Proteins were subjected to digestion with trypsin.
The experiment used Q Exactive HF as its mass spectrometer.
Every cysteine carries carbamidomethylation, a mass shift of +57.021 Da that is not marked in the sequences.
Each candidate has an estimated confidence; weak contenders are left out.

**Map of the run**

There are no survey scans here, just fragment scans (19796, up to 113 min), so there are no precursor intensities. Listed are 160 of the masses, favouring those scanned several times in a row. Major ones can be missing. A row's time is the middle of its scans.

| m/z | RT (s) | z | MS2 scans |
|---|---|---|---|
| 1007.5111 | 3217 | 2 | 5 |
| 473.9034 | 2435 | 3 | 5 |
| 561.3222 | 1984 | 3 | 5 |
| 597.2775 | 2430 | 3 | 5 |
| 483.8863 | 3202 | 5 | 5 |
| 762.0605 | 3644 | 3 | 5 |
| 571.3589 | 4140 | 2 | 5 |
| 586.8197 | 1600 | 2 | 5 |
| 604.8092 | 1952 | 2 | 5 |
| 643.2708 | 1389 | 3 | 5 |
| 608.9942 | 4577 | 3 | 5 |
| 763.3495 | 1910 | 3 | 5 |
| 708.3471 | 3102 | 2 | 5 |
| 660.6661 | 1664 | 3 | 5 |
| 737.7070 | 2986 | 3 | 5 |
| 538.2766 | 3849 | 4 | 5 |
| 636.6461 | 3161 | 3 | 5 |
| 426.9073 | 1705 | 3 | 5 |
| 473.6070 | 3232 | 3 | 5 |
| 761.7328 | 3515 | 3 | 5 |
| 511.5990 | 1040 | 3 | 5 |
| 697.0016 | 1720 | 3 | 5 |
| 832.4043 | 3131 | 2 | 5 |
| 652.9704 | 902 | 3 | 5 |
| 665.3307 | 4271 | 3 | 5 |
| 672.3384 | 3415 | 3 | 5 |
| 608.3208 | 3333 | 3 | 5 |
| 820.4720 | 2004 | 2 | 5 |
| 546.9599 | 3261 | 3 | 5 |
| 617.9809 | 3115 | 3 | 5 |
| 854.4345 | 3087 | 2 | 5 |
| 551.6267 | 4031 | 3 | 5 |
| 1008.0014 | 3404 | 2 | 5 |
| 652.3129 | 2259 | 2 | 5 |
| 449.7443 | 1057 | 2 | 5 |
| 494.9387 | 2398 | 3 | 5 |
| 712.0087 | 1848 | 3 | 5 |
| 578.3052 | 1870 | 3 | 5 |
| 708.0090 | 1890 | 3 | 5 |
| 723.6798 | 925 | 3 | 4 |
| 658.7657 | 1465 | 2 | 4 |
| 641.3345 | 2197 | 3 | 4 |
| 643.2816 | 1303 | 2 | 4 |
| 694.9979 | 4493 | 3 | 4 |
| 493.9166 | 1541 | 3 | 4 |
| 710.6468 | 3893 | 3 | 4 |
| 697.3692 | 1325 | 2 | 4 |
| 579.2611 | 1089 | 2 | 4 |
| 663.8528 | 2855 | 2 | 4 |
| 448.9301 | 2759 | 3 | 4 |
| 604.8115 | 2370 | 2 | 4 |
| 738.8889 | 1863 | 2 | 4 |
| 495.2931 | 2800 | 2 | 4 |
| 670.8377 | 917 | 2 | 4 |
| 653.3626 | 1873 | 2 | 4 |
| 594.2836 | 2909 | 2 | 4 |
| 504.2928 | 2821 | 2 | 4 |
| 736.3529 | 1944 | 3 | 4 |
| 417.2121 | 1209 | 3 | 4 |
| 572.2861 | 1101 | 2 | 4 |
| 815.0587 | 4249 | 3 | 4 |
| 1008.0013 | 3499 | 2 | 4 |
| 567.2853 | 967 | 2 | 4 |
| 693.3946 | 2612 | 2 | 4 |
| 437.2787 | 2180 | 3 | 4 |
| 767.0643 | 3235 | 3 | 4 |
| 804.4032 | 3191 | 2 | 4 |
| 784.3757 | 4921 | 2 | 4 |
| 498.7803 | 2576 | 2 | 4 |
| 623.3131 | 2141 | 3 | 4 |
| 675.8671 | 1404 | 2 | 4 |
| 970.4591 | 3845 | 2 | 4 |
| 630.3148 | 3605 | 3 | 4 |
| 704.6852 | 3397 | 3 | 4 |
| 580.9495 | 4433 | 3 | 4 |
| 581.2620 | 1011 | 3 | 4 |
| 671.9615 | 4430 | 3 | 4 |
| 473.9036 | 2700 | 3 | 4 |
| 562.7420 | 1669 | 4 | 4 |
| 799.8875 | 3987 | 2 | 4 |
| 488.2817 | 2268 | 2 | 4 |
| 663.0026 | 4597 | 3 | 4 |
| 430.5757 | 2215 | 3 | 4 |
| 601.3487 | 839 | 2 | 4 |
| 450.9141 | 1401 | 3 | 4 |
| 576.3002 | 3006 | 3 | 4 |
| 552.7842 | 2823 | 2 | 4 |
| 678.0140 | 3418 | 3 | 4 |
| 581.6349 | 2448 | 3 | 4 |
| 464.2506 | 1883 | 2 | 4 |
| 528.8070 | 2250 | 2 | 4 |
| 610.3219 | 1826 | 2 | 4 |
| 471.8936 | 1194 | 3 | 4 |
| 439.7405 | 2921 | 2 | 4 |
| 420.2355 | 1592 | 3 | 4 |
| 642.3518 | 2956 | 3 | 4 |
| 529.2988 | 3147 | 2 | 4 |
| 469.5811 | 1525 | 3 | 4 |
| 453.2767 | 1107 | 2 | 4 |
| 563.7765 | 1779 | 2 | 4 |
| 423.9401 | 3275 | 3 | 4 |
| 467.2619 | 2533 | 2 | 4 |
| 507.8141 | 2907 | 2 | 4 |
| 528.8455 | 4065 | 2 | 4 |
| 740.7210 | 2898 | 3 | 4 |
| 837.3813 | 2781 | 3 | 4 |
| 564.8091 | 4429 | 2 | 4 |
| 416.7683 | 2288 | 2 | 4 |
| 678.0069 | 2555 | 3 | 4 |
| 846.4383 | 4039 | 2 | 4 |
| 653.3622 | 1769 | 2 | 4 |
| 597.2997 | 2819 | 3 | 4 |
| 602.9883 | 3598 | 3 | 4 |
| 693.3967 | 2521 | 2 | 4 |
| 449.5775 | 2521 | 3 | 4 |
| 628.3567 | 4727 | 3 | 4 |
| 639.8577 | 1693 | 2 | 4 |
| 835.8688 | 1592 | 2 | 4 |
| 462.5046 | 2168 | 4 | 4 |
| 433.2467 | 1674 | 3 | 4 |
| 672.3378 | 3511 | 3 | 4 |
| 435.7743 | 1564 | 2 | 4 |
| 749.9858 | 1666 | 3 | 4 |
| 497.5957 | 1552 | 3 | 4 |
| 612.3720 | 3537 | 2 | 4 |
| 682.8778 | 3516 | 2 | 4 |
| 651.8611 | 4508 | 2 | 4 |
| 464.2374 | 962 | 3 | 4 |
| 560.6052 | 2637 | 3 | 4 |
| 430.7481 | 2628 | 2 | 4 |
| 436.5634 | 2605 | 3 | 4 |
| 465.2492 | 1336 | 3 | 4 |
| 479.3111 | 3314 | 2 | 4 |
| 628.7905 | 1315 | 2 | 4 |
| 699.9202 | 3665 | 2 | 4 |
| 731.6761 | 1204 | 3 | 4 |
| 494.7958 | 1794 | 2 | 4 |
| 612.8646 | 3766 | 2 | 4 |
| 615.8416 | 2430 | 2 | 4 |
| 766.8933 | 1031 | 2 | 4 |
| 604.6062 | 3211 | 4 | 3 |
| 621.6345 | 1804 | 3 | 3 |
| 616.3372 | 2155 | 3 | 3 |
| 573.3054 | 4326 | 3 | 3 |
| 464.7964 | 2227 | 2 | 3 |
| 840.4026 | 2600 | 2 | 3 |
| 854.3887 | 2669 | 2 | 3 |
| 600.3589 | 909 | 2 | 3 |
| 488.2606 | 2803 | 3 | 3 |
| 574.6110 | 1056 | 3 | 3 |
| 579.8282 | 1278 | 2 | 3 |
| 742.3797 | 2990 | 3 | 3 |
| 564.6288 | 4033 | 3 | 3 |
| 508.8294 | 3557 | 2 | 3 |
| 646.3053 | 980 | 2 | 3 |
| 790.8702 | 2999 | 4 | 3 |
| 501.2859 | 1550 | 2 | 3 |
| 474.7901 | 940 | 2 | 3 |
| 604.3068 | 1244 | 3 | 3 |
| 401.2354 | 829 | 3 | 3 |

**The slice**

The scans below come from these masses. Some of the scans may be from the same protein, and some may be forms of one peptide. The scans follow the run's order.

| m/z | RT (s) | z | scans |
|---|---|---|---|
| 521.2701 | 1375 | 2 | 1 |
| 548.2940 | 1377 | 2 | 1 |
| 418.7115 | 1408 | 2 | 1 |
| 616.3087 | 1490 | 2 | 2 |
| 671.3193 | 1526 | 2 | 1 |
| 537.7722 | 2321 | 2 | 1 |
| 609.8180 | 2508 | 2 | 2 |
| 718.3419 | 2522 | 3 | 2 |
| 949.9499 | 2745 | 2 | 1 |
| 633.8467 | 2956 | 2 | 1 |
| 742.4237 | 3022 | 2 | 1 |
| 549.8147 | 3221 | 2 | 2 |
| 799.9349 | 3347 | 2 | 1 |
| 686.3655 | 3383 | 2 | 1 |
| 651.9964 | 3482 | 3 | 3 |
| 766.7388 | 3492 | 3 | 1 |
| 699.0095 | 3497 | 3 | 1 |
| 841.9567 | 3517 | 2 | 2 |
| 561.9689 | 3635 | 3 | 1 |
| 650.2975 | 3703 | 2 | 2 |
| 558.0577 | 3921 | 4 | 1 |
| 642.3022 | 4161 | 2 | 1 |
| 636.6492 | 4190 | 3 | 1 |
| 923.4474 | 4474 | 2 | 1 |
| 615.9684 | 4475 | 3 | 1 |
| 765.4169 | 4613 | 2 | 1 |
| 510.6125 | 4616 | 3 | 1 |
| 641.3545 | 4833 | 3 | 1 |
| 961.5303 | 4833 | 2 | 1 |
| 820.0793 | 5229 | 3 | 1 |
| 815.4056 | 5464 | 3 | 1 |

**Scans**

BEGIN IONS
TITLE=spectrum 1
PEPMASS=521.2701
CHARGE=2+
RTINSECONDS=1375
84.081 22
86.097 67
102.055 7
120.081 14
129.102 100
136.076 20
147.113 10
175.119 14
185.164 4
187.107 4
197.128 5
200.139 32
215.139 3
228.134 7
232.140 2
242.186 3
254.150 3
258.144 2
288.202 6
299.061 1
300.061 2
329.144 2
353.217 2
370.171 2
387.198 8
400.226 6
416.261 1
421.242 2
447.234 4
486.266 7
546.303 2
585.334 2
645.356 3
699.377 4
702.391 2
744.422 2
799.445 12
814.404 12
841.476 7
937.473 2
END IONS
Marked peaks:
L/I immonium	86.097
y1	175.119
a2	200.139
b2	228.134
DNV internal	329.144
y3-NH3	370.171
y3	387.198
y4	486.266
y5	585.334
y6	699.377
y7	814.404
Proposed peptide: NIDNVVPDR (99%)

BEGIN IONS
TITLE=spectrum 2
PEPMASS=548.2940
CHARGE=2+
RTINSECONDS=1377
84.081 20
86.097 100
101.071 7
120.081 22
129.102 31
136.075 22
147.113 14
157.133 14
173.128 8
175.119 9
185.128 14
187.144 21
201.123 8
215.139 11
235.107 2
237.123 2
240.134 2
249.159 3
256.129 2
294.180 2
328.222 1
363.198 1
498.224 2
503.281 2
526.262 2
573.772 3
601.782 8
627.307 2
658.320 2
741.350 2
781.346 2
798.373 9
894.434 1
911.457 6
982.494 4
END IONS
Marked peaks:
L/I immonium	86.097
Y immonium	136.075
a2	157.133
y1	175.119
b2	185.128
y3	363.198
y4	526.262
y5	627.307
y6	741.350
y7-NH3	781.346
y7	798.373
y8-NH3	894.434
y8	911.457
y9	982.494
Proposed peptide: IALGNTYSTR (99%)

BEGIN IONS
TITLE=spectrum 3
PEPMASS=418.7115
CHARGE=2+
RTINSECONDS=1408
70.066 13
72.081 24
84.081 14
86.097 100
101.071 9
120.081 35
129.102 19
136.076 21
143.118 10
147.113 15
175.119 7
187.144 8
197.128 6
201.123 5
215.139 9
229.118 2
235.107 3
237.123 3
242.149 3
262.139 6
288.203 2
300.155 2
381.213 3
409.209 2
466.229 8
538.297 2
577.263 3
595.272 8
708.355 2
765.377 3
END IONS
Marked peaks:
K-NH3 immonium	84.081
L/I immonium	86.097
a2	101.071
F immonium	120.081
y1-H2O	129.102
y1	147.113
b3	242.149
y2	262.139
GLE internal	300.155
y3	409.209
y4	466.229
y5-H2O	577.263
y5	595.272
y6	708.355
y7	765.377
Proposed peptide: AGLEGFDK (99%)

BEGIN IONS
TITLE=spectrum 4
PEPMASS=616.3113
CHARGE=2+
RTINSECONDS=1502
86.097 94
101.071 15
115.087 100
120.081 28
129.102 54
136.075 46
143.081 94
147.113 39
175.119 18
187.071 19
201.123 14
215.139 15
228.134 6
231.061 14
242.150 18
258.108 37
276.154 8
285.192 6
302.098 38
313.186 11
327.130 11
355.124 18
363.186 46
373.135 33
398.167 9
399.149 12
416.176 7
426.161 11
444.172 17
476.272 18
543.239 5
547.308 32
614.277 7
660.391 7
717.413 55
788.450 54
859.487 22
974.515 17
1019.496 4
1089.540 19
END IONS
Marked peaks:
L/I immonium	86.097
y1-H2O	129.102
y1	147.113
b2	187.071
b3	258.108
y2	276.154
b4-H2O	355.124
b4	373.135
a5	416.176
b5-H2O	426.161
b5	444.172
b6	543.239
y7	788.450
y8	859.487
y9	974.515
Proposed peptide: DAADAVVSNIEK (98%)

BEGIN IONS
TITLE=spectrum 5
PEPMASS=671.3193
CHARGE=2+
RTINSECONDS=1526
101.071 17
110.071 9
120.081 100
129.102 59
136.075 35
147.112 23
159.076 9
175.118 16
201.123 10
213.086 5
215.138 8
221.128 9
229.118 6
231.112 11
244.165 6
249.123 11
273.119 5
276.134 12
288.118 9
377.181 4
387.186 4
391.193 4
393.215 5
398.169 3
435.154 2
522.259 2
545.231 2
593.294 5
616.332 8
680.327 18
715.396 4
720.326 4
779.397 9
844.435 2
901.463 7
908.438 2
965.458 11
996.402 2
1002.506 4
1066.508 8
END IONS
Marked peaks:
a2	101.071
F immonium	120.081
y1-H2O	129.102
y1	147.112
TG internal	159.076
EV-CO internal	201.123
FT-CO internal	221.128
EV internal	229.118
FT-H2O internal	231.112
FT internal	249.123
b3	276.134
TGE internal	288.118
b4	377.181
TGEV internal	387.186
y3	393.215
SAEM(ox) internal	435.154
y4	522.259
b6-H2O	545.231
y5	593.294
y6-CH4SO	616.332
y6	680.327
y7-CH4SO	715.396
y7	779.397
y8-CH4SO	844.435
y9-CH4SO	901.463
y8	908.438
y9	965.458
y10-CH4SO	1002.506
y10	1066.508
Proposed peptide: GAFTGEVSAEM(ox)VK (99%)

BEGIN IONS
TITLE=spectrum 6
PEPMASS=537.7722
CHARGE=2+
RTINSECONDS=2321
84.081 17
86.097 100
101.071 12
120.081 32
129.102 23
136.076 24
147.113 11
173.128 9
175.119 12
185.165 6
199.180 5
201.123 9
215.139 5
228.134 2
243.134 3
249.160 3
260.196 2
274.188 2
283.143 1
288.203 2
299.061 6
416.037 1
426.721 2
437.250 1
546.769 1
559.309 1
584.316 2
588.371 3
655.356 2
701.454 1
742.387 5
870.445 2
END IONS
Marked peaks:
Q immonium	101.071
F immonium	120.081
Y immonium	136.076
y1	175.119
y2	274.188
y7-H2O(2+)	426.721
y3	437.250
y4	584.316
y5	655.356
y6	742.387
y7	870.445
Proposed peptide: GFQSAFYVR (99%)

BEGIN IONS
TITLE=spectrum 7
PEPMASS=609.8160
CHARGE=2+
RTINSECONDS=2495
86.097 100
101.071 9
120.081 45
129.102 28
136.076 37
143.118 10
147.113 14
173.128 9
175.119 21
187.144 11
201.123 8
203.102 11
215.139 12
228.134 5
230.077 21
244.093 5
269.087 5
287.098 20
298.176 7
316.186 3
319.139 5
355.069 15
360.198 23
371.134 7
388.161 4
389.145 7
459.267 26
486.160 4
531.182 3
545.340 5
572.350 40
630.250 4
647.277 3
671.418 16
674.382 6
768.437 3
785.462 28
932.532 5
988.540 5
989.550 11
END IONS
Marked peaks:
L/I immonium	86.097
Q immonium	101.071
F immonium	120.081
y1	175.119
b2	230.077
b3-H2O	269.087
b3	287.098
NGF internal	319.139
y3	360.198
y4	459.267
b5-NH3	531.182
y5	572.350
b6-NH3	630.250
b6	647.277
y6	671.418
y7-NH3	768.437
y7	785.462
y8	932.532
y9	989.550
Proposed peptide: DNGFNVIVGQR (99%)

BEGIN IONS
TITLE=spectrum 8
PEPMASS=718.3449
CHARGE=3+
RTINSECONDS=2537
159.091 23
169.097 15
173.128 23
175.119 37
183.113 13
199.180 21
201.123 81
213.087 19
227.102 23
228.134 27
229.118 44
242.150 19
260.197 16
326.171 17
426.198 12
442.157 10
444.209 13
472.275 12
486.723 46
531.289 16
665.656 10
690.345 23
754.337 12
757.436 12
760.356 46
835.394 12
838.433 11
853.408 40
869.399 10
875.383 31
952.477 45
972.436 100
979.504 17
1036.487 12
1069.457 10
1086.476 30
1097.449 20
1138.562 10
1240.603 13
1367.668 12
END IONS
Marked peaks:
y1	175.119
YYV internal	426.198
PDNN(deam) internal	442.157
PSGTT internal	444.209
y8(2+)	486.723
y4	531.289
y6	760.356
b8	869.399
y7	875.383
y8	972.436
y9-NH3	1069.457
y9	1086.476
Proposed peptide: VPSGTTYYVVNPDNN(deam)ENLR (65%) / VPSGTTYYVVNPDN(deam)NENLR (20%)

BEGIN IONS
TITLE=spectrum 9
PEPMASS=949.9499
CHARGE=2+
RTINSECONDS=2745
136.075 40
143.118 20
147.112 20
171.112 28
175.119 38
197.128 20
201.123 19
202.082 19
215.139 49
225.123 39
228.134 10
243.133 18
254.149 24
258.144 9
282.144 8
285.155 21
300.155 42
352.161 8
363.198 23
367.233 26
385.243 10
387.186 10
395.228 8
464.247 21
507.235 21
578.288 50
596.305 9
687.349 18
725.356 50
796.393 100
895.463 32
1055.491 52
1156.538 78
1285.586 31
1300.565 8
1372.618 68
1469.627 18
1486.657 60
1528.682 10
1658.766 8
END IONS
Marked peaks:
LG-CO internal	143.118
LG internal	171.112
y1	175.119
NS internal	202.082
a2	215.139
b2-H2O	225.123
LN internal	228.134
b2	243.133
b3-H2O	282.144
GLN internal	285.155
b3	300.155
y3	363.198
b4-H2O	395.228
y4	464.247
y5	578.288
b6-H2O	596.305
y6	725.356
y7	796.393
y8	895.463
y9	1055.491
y10	1156.538
y11	1285.586
y12	1372.618
y13-NH3	1469.627
y13	1486.657
Proposed peptide: ELGLNSETCVAFNTTSR (99%)

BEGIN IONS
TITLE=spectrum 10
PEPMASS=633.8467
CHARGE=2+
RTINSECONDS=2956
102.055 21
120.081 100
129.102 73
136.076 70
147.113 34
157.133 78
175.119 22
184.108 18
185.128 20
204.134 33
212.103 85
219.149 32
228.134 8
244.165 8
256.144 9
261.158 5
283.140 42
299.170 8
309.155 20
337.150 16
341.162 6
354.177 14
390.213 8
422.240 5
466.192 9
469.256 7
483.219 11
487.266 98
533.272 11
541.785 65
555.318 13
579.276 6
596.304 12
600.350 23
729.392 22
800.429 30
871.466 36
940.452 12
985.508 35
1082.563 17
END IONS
Marked peaks:
E immonium	102.055
y1-H2O	129.102
y1	147.113
a2	157.133
PN-CO internal	184.108
b2	185.128
y2	204.134
PN internal	212.103
PNA internal	283.140
PWG internal	341.162
PNAA internal	354.177
y3	390.213
y4-H2O	469.256
PNAAE internal	483.219
y4	487.266
y10-NH3(2+)	533.272
y10(2+)	541.785
PNAAEL internal	596.304
y5	600.350
y6	729.392
y7	800.429
y8	871.466
y9	985.508
y10	1082.563
Proposed peptide: AIPNAAELPWGK (99%)

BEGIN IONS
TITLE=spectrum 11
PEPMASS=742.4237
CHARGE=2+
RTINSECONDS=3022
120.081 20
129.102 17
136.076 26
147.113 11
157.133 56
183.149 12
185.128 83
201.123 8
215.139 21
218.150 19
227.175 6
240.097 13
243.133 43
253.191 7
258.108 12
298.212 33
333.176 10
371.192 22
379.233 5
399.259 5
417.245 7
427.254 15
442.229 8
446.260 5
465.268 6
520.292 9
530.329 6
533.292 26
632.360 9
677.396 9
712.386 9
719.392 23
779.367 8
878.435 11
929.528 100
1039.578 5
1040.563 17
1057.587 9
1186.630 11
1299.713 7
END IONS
Marked peaks:
y1-H2O	129.102
y1	147.113
a2	157.133
b2	185.128
y2-NH3	201.123
LE-CO internal	215.139
y2	218.150
IL internal	227.175
EQ-H2O internal	240.097
LE internal	243.133
EQ internal	258.108
b3	298.212
y3	333.176
LEQ internal	371.192
a4	399.259
b4	427.254
y4	446.260
y9(2+)	465.268
y10-H2O(2+)	520.292
y5	533.292
y6	632.360
y7	719.392
y9	929.528
y10-H2O	1039.578
y10-NH3	1040.563
y10	1057.587
y11	1186.630
y12	1299.713
Proposed peptide: AILEQPISVSIDAK (99%)

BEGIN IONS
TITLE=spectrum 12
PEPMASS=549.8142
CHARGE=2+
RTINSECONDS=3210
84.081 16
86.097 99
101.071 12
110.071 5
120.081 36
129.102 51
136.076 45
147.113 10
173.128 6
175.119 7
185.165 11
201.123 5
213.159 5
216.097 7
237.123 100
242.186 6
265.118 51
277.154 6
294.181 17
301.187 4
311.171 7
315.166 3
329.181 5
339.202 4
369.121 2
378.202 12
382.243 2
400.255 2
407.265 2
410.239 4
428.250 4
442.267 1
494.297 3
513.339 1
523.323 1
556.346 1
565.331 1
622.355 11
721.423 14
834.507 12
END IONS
Marked peaks:
K-NH3 immonium	84.081
L/I immonium	86.097
F immonium	120.081
Y immonium	136.076
SI-CO internal	173.128
LV-CO internal	185.165
SI internal	201.123
LV internal	213.159
GAS internal	216.097
a2	237.123
IK internal	242.186
b2	265.118
y2-NH3	277.154
y2	294.181
VGAS internal	315.166
GASI internal	329.181
b3	378.202
ASIK internal	400.255
y3	407.265
y4	494.297
y5	565.331
y6	622.355
y7	721.423
y8	834.507
Proposed peptide: TYLVGASIKF (99%)

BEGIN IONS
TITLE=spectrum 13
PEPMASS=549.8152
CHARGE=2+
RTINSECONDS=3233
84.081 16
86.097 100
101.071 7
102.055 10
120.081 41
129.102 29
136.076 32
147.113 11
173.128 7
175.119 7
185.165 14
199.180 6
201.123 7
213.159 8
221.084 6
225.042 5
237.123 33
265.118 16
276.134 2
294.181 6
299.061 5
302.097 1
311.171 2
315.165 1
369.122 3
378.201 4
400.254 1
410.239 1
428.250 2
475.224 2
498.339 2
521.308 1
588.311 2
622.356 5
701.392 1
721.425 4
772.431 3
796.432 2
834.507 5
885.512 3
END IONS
Same precursor as scan 12 and at about the same time. Shared peaks include that scan's b2, b3, y2, y6, y7 and y8.
Marked peaks:
K-NH3 immonium	84.081
L/I immonium	86.097
F immonium	120.081
Y immonium	136.076
SI-CO internal	173.128
LV-CO internal	185.165
SI internal	201.123
LV internal	213.159
a2	237.123
b2	265.118
y2	294.181
VGAS internal	315.165
b3	378.201
ASIK internal	400.254
y6	622.356
y7	721.425
y8	834.507
Proposed peptide: TYLVGASIKF (90%)

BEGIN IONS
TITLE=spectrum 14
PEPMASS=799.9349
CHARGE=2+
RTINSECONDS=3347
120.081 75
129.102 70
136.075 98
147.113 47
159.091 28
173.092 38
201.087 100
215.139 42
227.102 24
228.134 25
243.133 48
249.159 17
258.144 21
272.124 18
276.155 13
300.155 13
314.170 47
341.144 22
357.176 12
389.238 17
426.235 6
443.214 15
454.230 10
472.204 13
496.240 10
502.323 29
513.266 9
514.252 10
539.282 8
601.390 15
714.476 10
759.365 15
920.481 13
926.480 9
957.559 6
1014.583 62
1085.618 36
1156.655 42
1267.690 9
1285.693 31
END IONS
Marked peaks:
y1-H2O	129.102
y1	147.113
a2	173.092
b2	201.087
EI-CO internal	215.139
EI internal	243.133
y2-H2O	258.144
EAA internal	272.124
y2	276.155
b3	314.170
NEL internal	357.176
y3	389.238
b4	443.214
b5-H2O	496.240
y4	502.323
b5	514.252
y5	601.390
y6	714.476
y8	957.559
y9	1014.583
y10	1085.618
y11	1156.655
y12-H2O	1267.690
y12	1285.693
Proposed peptide: AEIEAAGNELVLLEK (99%)

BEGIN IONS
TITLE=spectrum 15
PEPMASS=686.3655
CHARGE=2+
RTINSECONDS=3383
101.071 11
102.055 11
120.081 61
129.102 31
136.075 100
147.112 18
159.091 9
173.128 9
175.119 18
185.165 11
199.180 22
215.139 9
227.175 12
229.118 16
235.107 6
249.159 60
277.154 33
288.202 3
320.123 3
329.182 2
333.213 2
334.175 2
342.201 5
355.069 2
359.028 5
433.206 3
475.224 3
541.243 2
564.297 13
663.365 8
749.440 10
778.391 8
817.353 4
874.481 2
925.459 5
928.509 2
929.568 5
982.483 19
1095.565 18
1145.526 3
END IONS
Marked peaks:
F immonium	120.081
y1-H2O	129.102
Y immonium	136.075
y1	147.112
LL-CO internal	199.180
LL internal	227.175
a2	249.159
b2	277.154
GFD internal	320.123
y3	333.213
LGFD internal	433.206
y6	564.297
y7	663.365
y8	778.391
y9	925.459
y10	982.483
y11	1095.565
Proposed peptide: YLLGFDVGSSSVK (90%)

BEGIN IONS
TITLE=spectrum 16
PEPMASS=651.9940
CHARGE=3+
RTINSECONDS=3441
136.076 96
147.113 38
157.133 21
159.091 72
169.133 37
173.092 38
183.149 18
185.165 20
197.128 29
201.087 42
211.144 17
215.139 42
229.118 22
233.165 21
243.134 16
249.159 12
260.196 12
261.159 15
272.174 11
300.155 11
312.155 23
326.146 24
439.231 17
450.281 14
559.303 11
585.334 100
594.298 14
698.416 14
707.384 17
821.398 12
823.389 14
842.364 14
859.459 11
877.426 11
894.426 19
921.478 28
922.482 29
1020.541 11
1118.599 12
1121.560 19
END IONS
Marked peaks:
y1	147.113
a2	173.092
b2	201.087
y3	450.281
y6	823.389
y15(2+)	877.426
y7	894.426
y9	1121.560
Proposed peptide: AELEGSVFNLAEEDFRK (90%)

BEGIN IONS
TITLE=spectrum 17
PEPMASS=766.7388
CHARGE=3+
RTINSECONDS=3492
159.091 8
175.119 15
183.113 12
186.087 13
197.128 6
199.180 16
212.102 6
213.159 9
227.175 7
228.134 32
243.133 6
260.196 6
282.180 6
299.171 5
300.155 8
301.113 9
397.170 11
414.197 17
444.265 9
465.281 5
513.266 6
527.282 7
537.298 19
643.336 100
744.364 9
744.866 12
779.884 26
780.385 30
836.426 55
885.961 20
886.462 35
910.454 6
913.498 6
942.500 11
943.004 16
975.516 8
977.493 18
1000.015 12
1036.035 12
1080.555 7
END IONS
Marked peaks:
y1	175.119
NA internal	186.087
LV internal	213.159
b2	228.134
b3	299.171
ADL internal	300.155
NAD internal	301.113
b4-NH3	397.170
b4	414.197
y7(2+)	444.265
b5	527.282
y9(2+)	537.298
y11(2+)	643.336
y13(2+)	744.364
y13(2+) M+1	744.866
y14(2+)	779.884
y14(2+) M+1	780.385
y15(2+)	836.426
y16(2+)	885.961
y16(2+) M+1	886.462
y17(2+)	942.500
y17(2+) M+1	943.004
y18(2+)	1000.015
Proposed peptide: LNADLVIASDPDADRLAIVCR with an M+1 precursor (99%)

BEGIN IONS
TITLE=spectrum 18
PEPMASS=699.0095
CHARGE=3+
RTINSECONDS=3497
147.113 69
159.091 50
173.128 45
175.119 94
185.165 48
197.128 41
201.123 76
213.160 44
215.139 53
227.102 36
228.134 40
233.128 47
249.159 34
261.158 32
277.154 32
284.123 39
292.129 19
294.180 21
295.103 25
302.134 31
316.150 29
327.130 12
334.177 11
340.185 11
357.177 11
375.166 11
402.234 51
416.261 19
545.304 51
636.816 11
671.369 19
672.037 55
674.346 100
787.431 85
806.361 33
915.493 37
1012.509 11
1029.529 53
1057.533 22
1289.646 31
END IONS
Marked peaks:
y1	175.119
b3-H2O	284.123
b3	302.134
SDL internal	316.150
NPY internal	375.166
y3	416.261
y4	545.304
y10-NH3(2+)	636.816
y5	674.346
y6	787.431
b7	806.361
y7	915.493
y8-NH3	1012.509
y8	1029.529
y10	1289.646
Proposed peptide: VSDLYNNPYNQLEEQLR (99%)

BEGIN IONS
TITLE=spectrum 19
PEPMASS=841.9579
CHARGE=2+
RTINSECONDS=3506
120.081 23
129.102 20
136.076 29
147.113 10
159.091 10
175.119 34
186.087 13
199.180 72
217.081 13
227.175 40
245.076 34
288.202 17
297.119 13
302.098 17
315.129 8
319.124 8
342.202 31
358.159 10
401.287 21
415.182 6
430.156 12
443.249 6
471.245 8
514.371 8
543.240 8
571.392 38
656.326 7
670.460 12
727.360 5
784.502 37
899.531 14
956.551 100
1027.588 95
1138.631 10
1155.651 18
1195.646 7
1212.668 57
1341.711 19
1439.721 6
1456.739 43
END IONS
Marked peaks:
y1	175.119
GQ internal	186.087
a2	199.180
DE-CO internal	217.081
b2	227.175
DE internal	245.076
y2	288.202
EGQ-H2O internal	297.119
DEG internal	302.098
EGQ internal	315.129
b3	342.202
LDE internal	358.159
y3	401.287
LDEG internal	415.182
DEGQ internal	430.156
a4	443.249
b4	471.245
y4	514.371
y5	571.392
b6	656.326
y6	670.460
b7	727.360
y7	784.502
y8	899.531
y9	956.551
y10	1027.588
y11	1155.651
y12-NH3	1195.646
y12	1212.668
y13	1341.711
y14-NH3	1439.721
y14	1456.739
Proposed peptide: ILDEGQAGDNVGLLLR (99%)

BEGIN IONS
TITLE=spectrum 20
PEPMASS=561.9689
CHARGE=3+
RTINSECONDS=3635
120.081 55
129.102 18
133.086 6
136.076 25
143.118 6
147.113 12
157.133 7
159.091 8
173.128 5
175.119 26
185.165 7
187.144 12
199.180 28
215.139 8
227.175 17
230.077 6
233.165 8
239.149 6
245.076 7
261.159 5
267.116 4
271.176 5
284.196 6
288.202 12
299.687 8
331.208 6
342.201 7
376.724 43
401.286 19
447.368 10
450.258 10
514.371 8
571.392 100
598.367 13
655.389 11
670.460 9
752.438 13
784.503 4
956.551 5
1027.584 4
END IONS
Compared with scan 19, the neutral mass is about 0.98 Da heavier. Shared peaks include that scan's y2, y3, y4, y5, y6, y7, y9 and y10.
Marked peaks:
y1	175.119
a2	199.180
b2	227.175
DN internal	230.077
DE internal	245.076
y2-NH3	271.176
GLL internal	284.196
y2	288.202
b3	342.201
y3	401.286
y4	514.371
y5	571.392
y6	670.460
y7	784.503
y9	956.551
y10	1027.584
Proposed peptide: ILDEGQ(deam)AGDNVGLLLR (85%) / ILDEGQAGDNVGLLLR with an M+1 precursor (10%)

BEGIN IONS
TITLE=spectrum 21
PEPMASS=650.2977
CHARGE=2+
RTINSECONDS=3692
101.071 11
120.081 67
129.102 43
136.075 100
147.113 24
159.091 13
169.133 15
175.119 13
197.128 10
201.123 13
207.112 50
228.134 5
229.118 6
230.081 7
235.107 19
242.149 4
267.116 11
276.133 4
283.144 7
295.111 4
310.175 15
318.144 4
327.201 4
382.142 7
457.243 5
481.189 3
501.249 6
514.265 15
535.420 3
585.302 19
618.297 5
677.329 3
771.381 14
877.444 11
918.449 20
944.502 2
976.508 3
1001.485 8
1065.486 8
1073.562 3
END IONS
Marked peaks:
F immonium	120.081
y1-H2O	129.102
Y immonium	136.075
y1	147.113
W immonium	159.091
a2	207.112
b2	235.107
M(ox)F-CO internal	267.116
AGF internal	276.133
M(ox)F internal	295.111
y2	310.175
b3-CH4SO	318.144
b3	382.142
y3	457.243
M(ox)FW internal	481.189
y4	514.265
y5	585.302
precursor-CH4SO(2+)	618.297
y6	771.381
y7	918.449
y8-CH4SO	1001.485
y8	1065.486
Proposed peptide: AYM(ox)FWAGFYK (99%)

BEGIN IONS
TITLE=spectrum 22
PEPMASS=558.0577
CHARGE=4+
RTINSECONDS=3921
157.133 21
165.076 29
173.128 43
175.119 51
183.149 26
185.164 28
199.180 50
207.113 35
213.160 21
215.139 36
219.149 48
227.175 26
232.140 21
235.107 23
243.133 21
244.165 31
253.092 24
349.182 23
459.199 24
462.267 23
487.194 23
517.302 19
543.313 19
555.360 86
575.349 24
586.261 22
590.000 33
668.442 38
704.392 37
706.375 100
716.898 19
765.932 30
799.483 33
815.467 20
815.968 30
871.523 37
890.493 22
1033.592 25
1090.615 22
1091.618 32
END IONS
Marked peaks:
a2	173.128
y1	175.119
y2	232.140
y9(2+)	517.302
y5	555.360
y6	668.442
y7	799.483
y9	1033.592
y10	1090.615
y10 M+1	1091.618
Proposed peptide: ISMDHVINNLGPHMLPLIGR with an M+2 precursor (75%) / ISMDHVIN(deam)NLGPHMLPLIGR with an M+1 precursor (5%)

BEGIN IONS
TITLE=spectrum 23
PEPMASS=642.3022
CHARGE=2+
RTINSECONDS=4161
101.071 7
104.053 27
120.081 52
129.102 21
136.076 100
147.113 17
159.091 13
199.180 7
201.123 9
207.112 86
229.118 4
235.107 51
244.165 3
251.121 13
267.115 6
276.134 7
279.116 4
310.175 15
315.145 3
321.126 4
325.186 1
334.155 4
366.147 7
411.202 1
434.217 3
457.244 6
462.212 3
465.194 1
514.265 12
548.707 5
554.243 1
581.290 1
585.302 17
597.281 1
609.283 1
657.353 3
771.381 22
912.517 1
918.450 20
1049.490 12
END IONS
Relative to scan 21, this peptide measures about 15.99 Da lighter. Recurring here: that scan's b2, y1, y2, y3, y4, y5, y6 and y7. Shifted by that mass: scan 21's b3 to 366.147, y8 to 1049.490.
Marked peaks:
M immonium	104.053
F immonium	120.081
y1-H2O	129.102
Y immonium	136.076
y1	147.113
W immonium	159.091
a2	207.112
b2	235.107
MF-CO internal	251.121
AGF internal	276.134
MF internal	279.116
y2	310.175
WAG internal	315.145
FW internal	334.155
b3	366.147
y3	457.244
FWAG internal	462.212
MFW internal	465.194
y4	514.265
y5	585.302
y6	771.381
y7	918.450
y8	1049.490
Proposed peptide: AYMFWAGFYK (99%)

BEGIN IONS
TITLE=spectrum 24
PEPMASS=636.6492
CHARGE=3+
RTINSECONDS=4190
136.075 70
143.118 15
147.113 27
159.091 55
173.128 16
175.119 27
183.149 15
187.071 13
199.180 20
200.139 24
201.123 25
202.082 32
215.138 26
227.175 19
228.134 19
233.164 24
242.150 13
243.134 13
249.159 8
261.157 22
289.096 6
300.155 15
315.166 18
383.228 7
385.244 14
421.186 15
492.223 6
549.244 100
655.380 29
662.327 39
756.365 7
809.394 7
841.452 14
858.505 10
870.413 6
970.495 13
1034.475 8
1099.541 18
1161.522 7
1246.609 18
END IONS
Marked peaks:
y1	147.113
W immonium	159.091
QL internal	242.150
y2	261.157
GAC internal	289.096
y3	421.186
y4	492.223
y5	549.244
b6	655.380
y6	662.327
y7	809.394
b7	841.452
b8	970.495
b9	1099.541
b10	1246.609
Proposed peptide: KLGDQLWEEFLGACNK (99%)

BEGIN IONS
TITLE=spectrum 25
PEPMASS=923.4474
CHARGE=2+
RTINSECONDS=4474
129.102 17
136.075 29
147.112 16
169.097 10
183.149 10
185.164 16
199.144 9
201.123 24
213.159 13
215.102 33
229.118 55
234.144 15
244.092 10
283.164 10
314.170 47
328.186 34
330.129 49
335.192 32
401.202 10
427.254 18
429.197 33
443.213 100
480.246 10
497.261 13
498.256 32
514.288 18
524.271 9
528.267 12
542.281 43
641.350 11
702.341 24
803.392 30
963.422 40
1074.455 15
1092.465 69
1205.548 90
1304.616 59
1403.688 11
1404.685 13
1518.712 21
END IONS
Marked peaks:
y1-H2O	129.102
Y immonium	136.075
y1	147.112
VL-CO internal	185.164
VV internal	199.144
a2	201.123
VL internal	213.159
DV internal	215.102
b2	229.118
y2	234.144
VDV internal	314.170
b3	328.186
DVD internal	330.129
y3	335.192
DVVL internal	427.254
DVDV internal	429.197
b4	443.213
y4-H2O	480.246
y4	498.256
a5	514.288
b5-H2O	524.271
b5	542.281
b6	641.350
y6	702.341
y7	803.392
y8	963.422
y9-H2O	1074.455
y9	1092.465
y10	1205.548
y11	1304.616
y12	1403.688
y12 M+1	1404.685
y13	1518.712
Proposed peptide: LDVDVVLECTGFYTSK (99%)

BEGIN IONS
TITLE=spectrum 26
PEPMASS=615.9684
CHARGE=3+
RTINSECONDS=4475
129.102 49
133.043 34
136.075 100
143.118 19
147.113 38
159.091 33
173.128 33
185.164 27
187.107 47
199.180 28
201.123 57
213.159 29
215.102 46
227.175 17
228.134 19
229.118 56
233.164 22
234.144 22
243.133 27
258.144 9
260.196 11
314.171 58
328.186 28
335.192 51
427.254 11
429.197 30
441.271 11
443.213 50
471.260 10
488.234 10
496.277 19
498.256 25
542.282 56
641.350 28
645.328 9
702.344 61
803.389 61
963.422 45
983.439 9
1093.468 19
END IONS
Same neutral mass as scan 25, at another charge and at about the same time. Shared peaks include that scan's b6, y1, y2, y3, y4, y6, y7 and y8.
Marked peaks:
y1-H2O	129.102
C(cam) immonium	133.043
Y immonium	136.075
y1	147.113
VL-CO internal	185.164
DV-CO internal	187.107
a2	201.123
VL internal	213.159
DV internal	215.102
b2	229.118
y2	234.144
LE internal	243.133
VDV internal	314.171
b3	328.186
y3	335.192
DVVL internal	427.254
DVDV internal	429.197
VVLE internal	441.271
b4	443.213
y4	498.256
b5	542.282
b6	641.350
y5	645.328
y6	702.344
y7	803.389
y8	963.422
Proposed peptide: LDVDVVLECTGFYTSK (99%)

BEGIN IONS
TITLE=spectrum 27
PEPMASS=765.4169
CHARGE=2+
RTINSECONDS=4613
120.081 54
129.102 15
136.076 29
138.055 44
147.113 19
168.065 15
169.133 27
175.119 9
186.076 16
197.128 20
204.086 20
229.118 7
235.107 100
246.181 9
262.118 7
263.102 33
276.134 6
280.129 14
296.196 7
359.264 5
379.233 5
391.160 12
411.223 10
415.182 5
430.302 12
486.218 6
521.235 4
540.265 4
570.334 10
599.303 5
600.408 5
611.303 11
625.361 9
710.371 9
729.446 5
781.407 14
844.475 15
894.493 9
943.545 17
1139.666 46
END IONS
Marked peaks:
F immonium	120.081
y1-H2O	129.102
y1	147.113
PV-CO internal	169.133
PV internal	197.128
a2	235.107
y2	246.181
b2	263.102
FQ internal	276.134
PVV internal	296.196
y3	359.264
b3	391.160
PVVD internal	411.223
VDEA internal	415.182
y4	430.302
PVVDE internal	540.265
y11(2+)	570.334
y6	600.408
PVVDEA internal	611.303
y12-H2O(2+)	625.361
y7	729.446
y8	844.475
y9	943.545
y11	1139.666
Proposed peptide: DFQPVVDEAVALVK (99%)

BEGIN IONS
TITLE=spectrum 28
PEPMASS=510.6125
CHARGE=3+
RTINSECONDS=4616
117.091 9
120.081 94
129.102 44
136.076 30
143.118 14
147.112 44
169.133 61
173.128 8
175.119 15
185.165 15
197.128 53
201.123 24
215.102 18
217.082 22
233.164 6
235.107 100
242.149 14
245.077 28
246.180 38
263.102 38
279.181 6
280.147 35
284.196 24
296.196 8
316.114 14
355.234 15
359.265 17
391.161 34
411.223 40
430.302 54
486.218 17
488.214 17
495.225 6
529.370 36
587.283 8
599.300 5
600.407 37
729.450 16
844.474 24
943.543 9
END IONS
Same neutral mass as scan 27, in a different charge state and at about the same time. The peaks in common include that scan's y1, y2, y3, y4, y6, y7, y8 and y9.
Marked peaks:
F immonium	120.081
y1-H2O	129.102
y1	147.112
PV-CO internal	169.133
PV internal	197.128
VD internal	215.102
DE-CO internal	217.082
a2	235.107
AVA internal	242.149
DE internal	245.077
y2	246.180
b2	263.102
VAL internal	284.196
PVV internal	296.196
DEA internal	316.114
AVAL internal	355.234
y3	359.265
b3	391.161
PVVD internal	411.223
y4	430.302
b4	488.214
y5	529.370
b5	587.283
y6	600.407
y7	729.450
y8	844.474
y9	943.543
Proposed peptide: DFQPVVDEAVALVK (99%)

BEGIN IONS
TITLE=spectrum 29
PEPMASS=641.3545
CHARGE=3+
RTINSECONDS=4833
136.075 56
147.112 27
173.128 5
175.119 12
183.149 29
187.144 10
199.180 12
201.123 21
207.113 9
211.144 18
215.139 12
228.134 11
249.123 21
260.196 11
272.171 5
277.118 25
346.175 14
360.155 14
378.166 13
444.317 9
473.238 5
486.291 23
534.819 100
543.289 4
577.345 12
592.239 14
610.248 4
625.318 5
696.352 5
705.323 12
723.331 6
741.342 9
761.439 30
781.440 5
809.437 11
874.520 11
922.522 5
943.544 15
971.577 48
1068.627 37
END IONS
Marked peaks:
Y immonium	136.075
y1	147.112
LS-CO internal	173.128
LP-CO internal	183.149
y3(2+)	187.144
LS internal	201.123
LP internal	211.144
TL internal	215.139
a2	249.123
y2	260.196
b2	277.118
b3-H2O	360.155
b3	378.166
y4	444.317
b4-H2O	473.238
y9(2+)	486.291
y10(2+)	534.819
PPLSTE internal	625.318
b6-H2O	723.331
b6	741.342
y7	761.439
y8	874.520
y9	971.577
y10	1068.627
Proposed peptide: FETLSYLPPLSTEALLK (99%)

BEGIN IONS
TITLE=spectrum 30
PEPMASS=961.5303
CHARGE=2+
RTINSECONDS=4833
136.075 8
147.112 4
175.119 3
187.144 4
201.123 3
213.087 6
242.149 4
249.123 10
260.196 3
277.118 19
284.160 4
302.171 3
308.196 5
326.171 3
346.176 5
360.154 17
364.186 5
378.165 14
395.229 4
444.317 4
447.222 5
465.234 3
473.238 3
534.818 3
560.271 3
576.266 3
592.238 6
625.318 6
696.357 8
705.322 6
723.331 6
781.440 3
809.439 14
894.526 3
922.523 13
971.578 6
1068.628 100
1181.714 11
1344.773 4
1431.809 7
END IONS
Same neutral mass as scan 29, in a different charge state and at about the same time. Shared peaks include scan 29's b2, b3, y1, y2, y4, y9, y10 and y10(2+).
Marked peaks:
Y immonium	136.075
y1	147.112
LS internal	201.123
a2	249.123
y2	260.196
b2	277.118
TLS-H2O internal	284.160
TLS internal	302.171
LPP internal	308.196
LSY-H2O internal	346.176
b3-H2O	360.154
LSY internal	364.186
b3	378.165
PPLS internal	395.229
y4	444.317
TLSY internal	465.234
b4-H2O	473.238
y10(2+)	534.818
b5-H2O	560.271
PPLSTE internal	625.318
b6-H2O	723.331
y9	971.578
y10	1068.628
y11	1181.714
y12	1344.773
y13	1431.809
Proposed peptide: FETLSYLPPLSTEALLK (99%)

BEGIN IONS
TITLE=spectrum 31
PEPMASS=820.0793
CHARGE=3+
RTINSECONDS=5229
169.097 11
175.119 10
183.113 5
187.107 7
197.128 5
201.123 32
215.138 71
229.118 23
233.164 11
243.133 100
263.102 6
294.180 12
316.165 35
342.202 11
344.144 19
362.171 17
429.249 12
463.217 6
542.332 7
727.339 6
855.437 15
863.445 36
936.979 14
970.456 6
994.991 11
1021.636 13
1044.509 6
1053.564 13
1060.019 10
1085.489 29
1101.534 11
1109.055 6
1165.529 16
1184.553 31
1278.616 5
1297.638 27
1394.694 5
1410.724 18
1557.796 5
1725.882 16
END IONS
Marked peaks:
PA internal	169.097
EV-CO internal	201.123
a2	215.138
EV internal	229.118
b2	243.133
DF internal	263.102
y2	294.180
FPA internal	316.165
b3	342.202
VED internal	344.144
PAFI internal	429.249
PAFIL internal	542.332
y6	727.339
y7	855.437
y15(2+)	863.445
y16(2+)	936.979
y8	970.456
y9	1085.489
y10	1184.553
y11	1297.638
y12	1410.724
y13	1557.796
y15	1725.882
Proposed peptide: IEVEDFPAFILVDDKGNDFFK (99%)

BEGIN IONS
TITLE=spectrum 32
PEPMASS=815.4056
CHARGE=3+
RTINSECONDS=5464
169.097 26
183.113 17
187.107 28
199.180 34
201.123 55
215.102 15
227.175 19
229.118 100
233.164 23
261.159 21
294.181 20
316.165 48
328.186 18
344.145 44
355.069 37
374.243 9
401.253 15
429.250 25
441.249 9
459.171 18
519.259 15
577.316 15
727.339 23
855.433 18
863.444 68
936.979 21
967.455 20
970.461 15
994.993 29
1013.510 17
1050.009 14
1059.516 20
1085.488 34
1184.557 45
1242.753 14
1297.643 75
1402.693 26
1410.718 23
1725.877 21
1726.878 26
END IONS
Marked peaks:
PA internal	169.097
DV-CO internal	187.107
IL-CO internal	199.180
a2	201.123
DV internal	215.102
IL internal	227.175
b2	229.118
FI-CO internal	233.164
FI internal	261.159
y2	294.181
FPA internal	316.165
b3	328.186
DVE internal	344.145
FIL internal	374.243
PAFI internal	429.250
y3	441.249
DVED internal	459.171
y6	727.339
y7	855.433
y15(2+)	863.444
y16(2+)	936.979
y8	970.461
y18-H2O(2+)	1050.009
y9	1085.488
y10	1184.557
y11	1297.643
y12	1410.718
y15	1725.877
y15 M+1	1726.878
Proposed peptide: IDVEDFPAFILVDDKGNDFFK (99%)

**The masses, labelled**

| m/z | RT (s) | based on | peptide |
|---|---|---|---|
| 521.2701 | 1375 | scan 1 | NIDNVVPDR |
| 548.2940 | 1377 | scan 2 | IALGNTYSTR |
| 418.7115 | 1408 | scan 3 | AGLEGFDK |
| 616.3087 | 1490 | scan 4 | DAADAVVSNIEK |
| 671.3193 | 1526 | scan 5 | GAFTGEVSAEM(ox)VK |
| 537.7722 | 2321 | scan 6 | GFQSAFYVR |
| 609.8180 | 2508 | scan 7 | DNGFNVIVGQR |
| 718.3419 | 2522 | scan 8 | VPSGTTYYVVNPDNN(deam)ENLR (site uncertain) |
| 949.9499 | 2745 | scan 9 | ELGLNSETCVAFNTTSR |
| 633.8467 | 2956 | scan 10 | AIPNAAELPWGK |
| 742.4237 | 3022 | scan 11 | AILEQPISVSIDAK |
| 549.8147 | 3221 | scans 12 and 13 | TYLVGASIKF |
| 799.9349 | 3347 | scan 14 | AEIEAAGNELVLLEK |
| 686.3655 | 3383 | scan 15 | YLLGFDVGSSSVK |
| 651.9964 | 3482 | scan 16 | AELEGSVFNLAEEDFRK |
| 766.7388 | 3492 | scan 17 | LNADLVIASDPDADRLAIVCR with an M+1 precursor |
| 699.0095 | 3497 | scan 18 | VSDLYNNPYNQLEEQLR |
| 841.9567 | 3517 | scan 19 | ILDEGQAGDNVGLLLR |
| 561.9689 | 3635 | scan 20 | ILDEGQ(deam)AGDNVGLLLR |
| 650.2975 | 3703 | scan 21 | AYM(ox)FWAGFYK |
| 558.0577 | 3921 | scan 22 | ISMDHVINNLGPHMLPLIGR with an M+2 precursor (uncertain) |
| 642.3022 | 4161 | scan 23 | AYMFWAGFYK |
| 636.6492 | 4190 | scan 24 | KLGDQLWEEFLGACNK |
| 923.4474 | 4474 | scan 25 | LDVDVVLECTGFYTSK |
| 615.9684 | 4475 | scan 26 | LDVDVVLECTGFYTSK |
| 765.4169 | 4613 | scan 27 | DFQPVVDEAVALVK |
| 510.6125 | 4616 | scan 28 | DFQPVVDEAVALVK |
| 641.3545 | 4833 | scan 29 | FETLSYLPPLSTEALLK |
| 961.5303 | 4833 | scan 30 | FETLSYLPPLSTEALLK |
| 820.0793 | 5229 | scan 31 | IEVEDFPAFILVDDKGNDFFK |
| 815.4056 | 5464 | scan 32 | IDVEDFPAFILVDDKGNDFFK |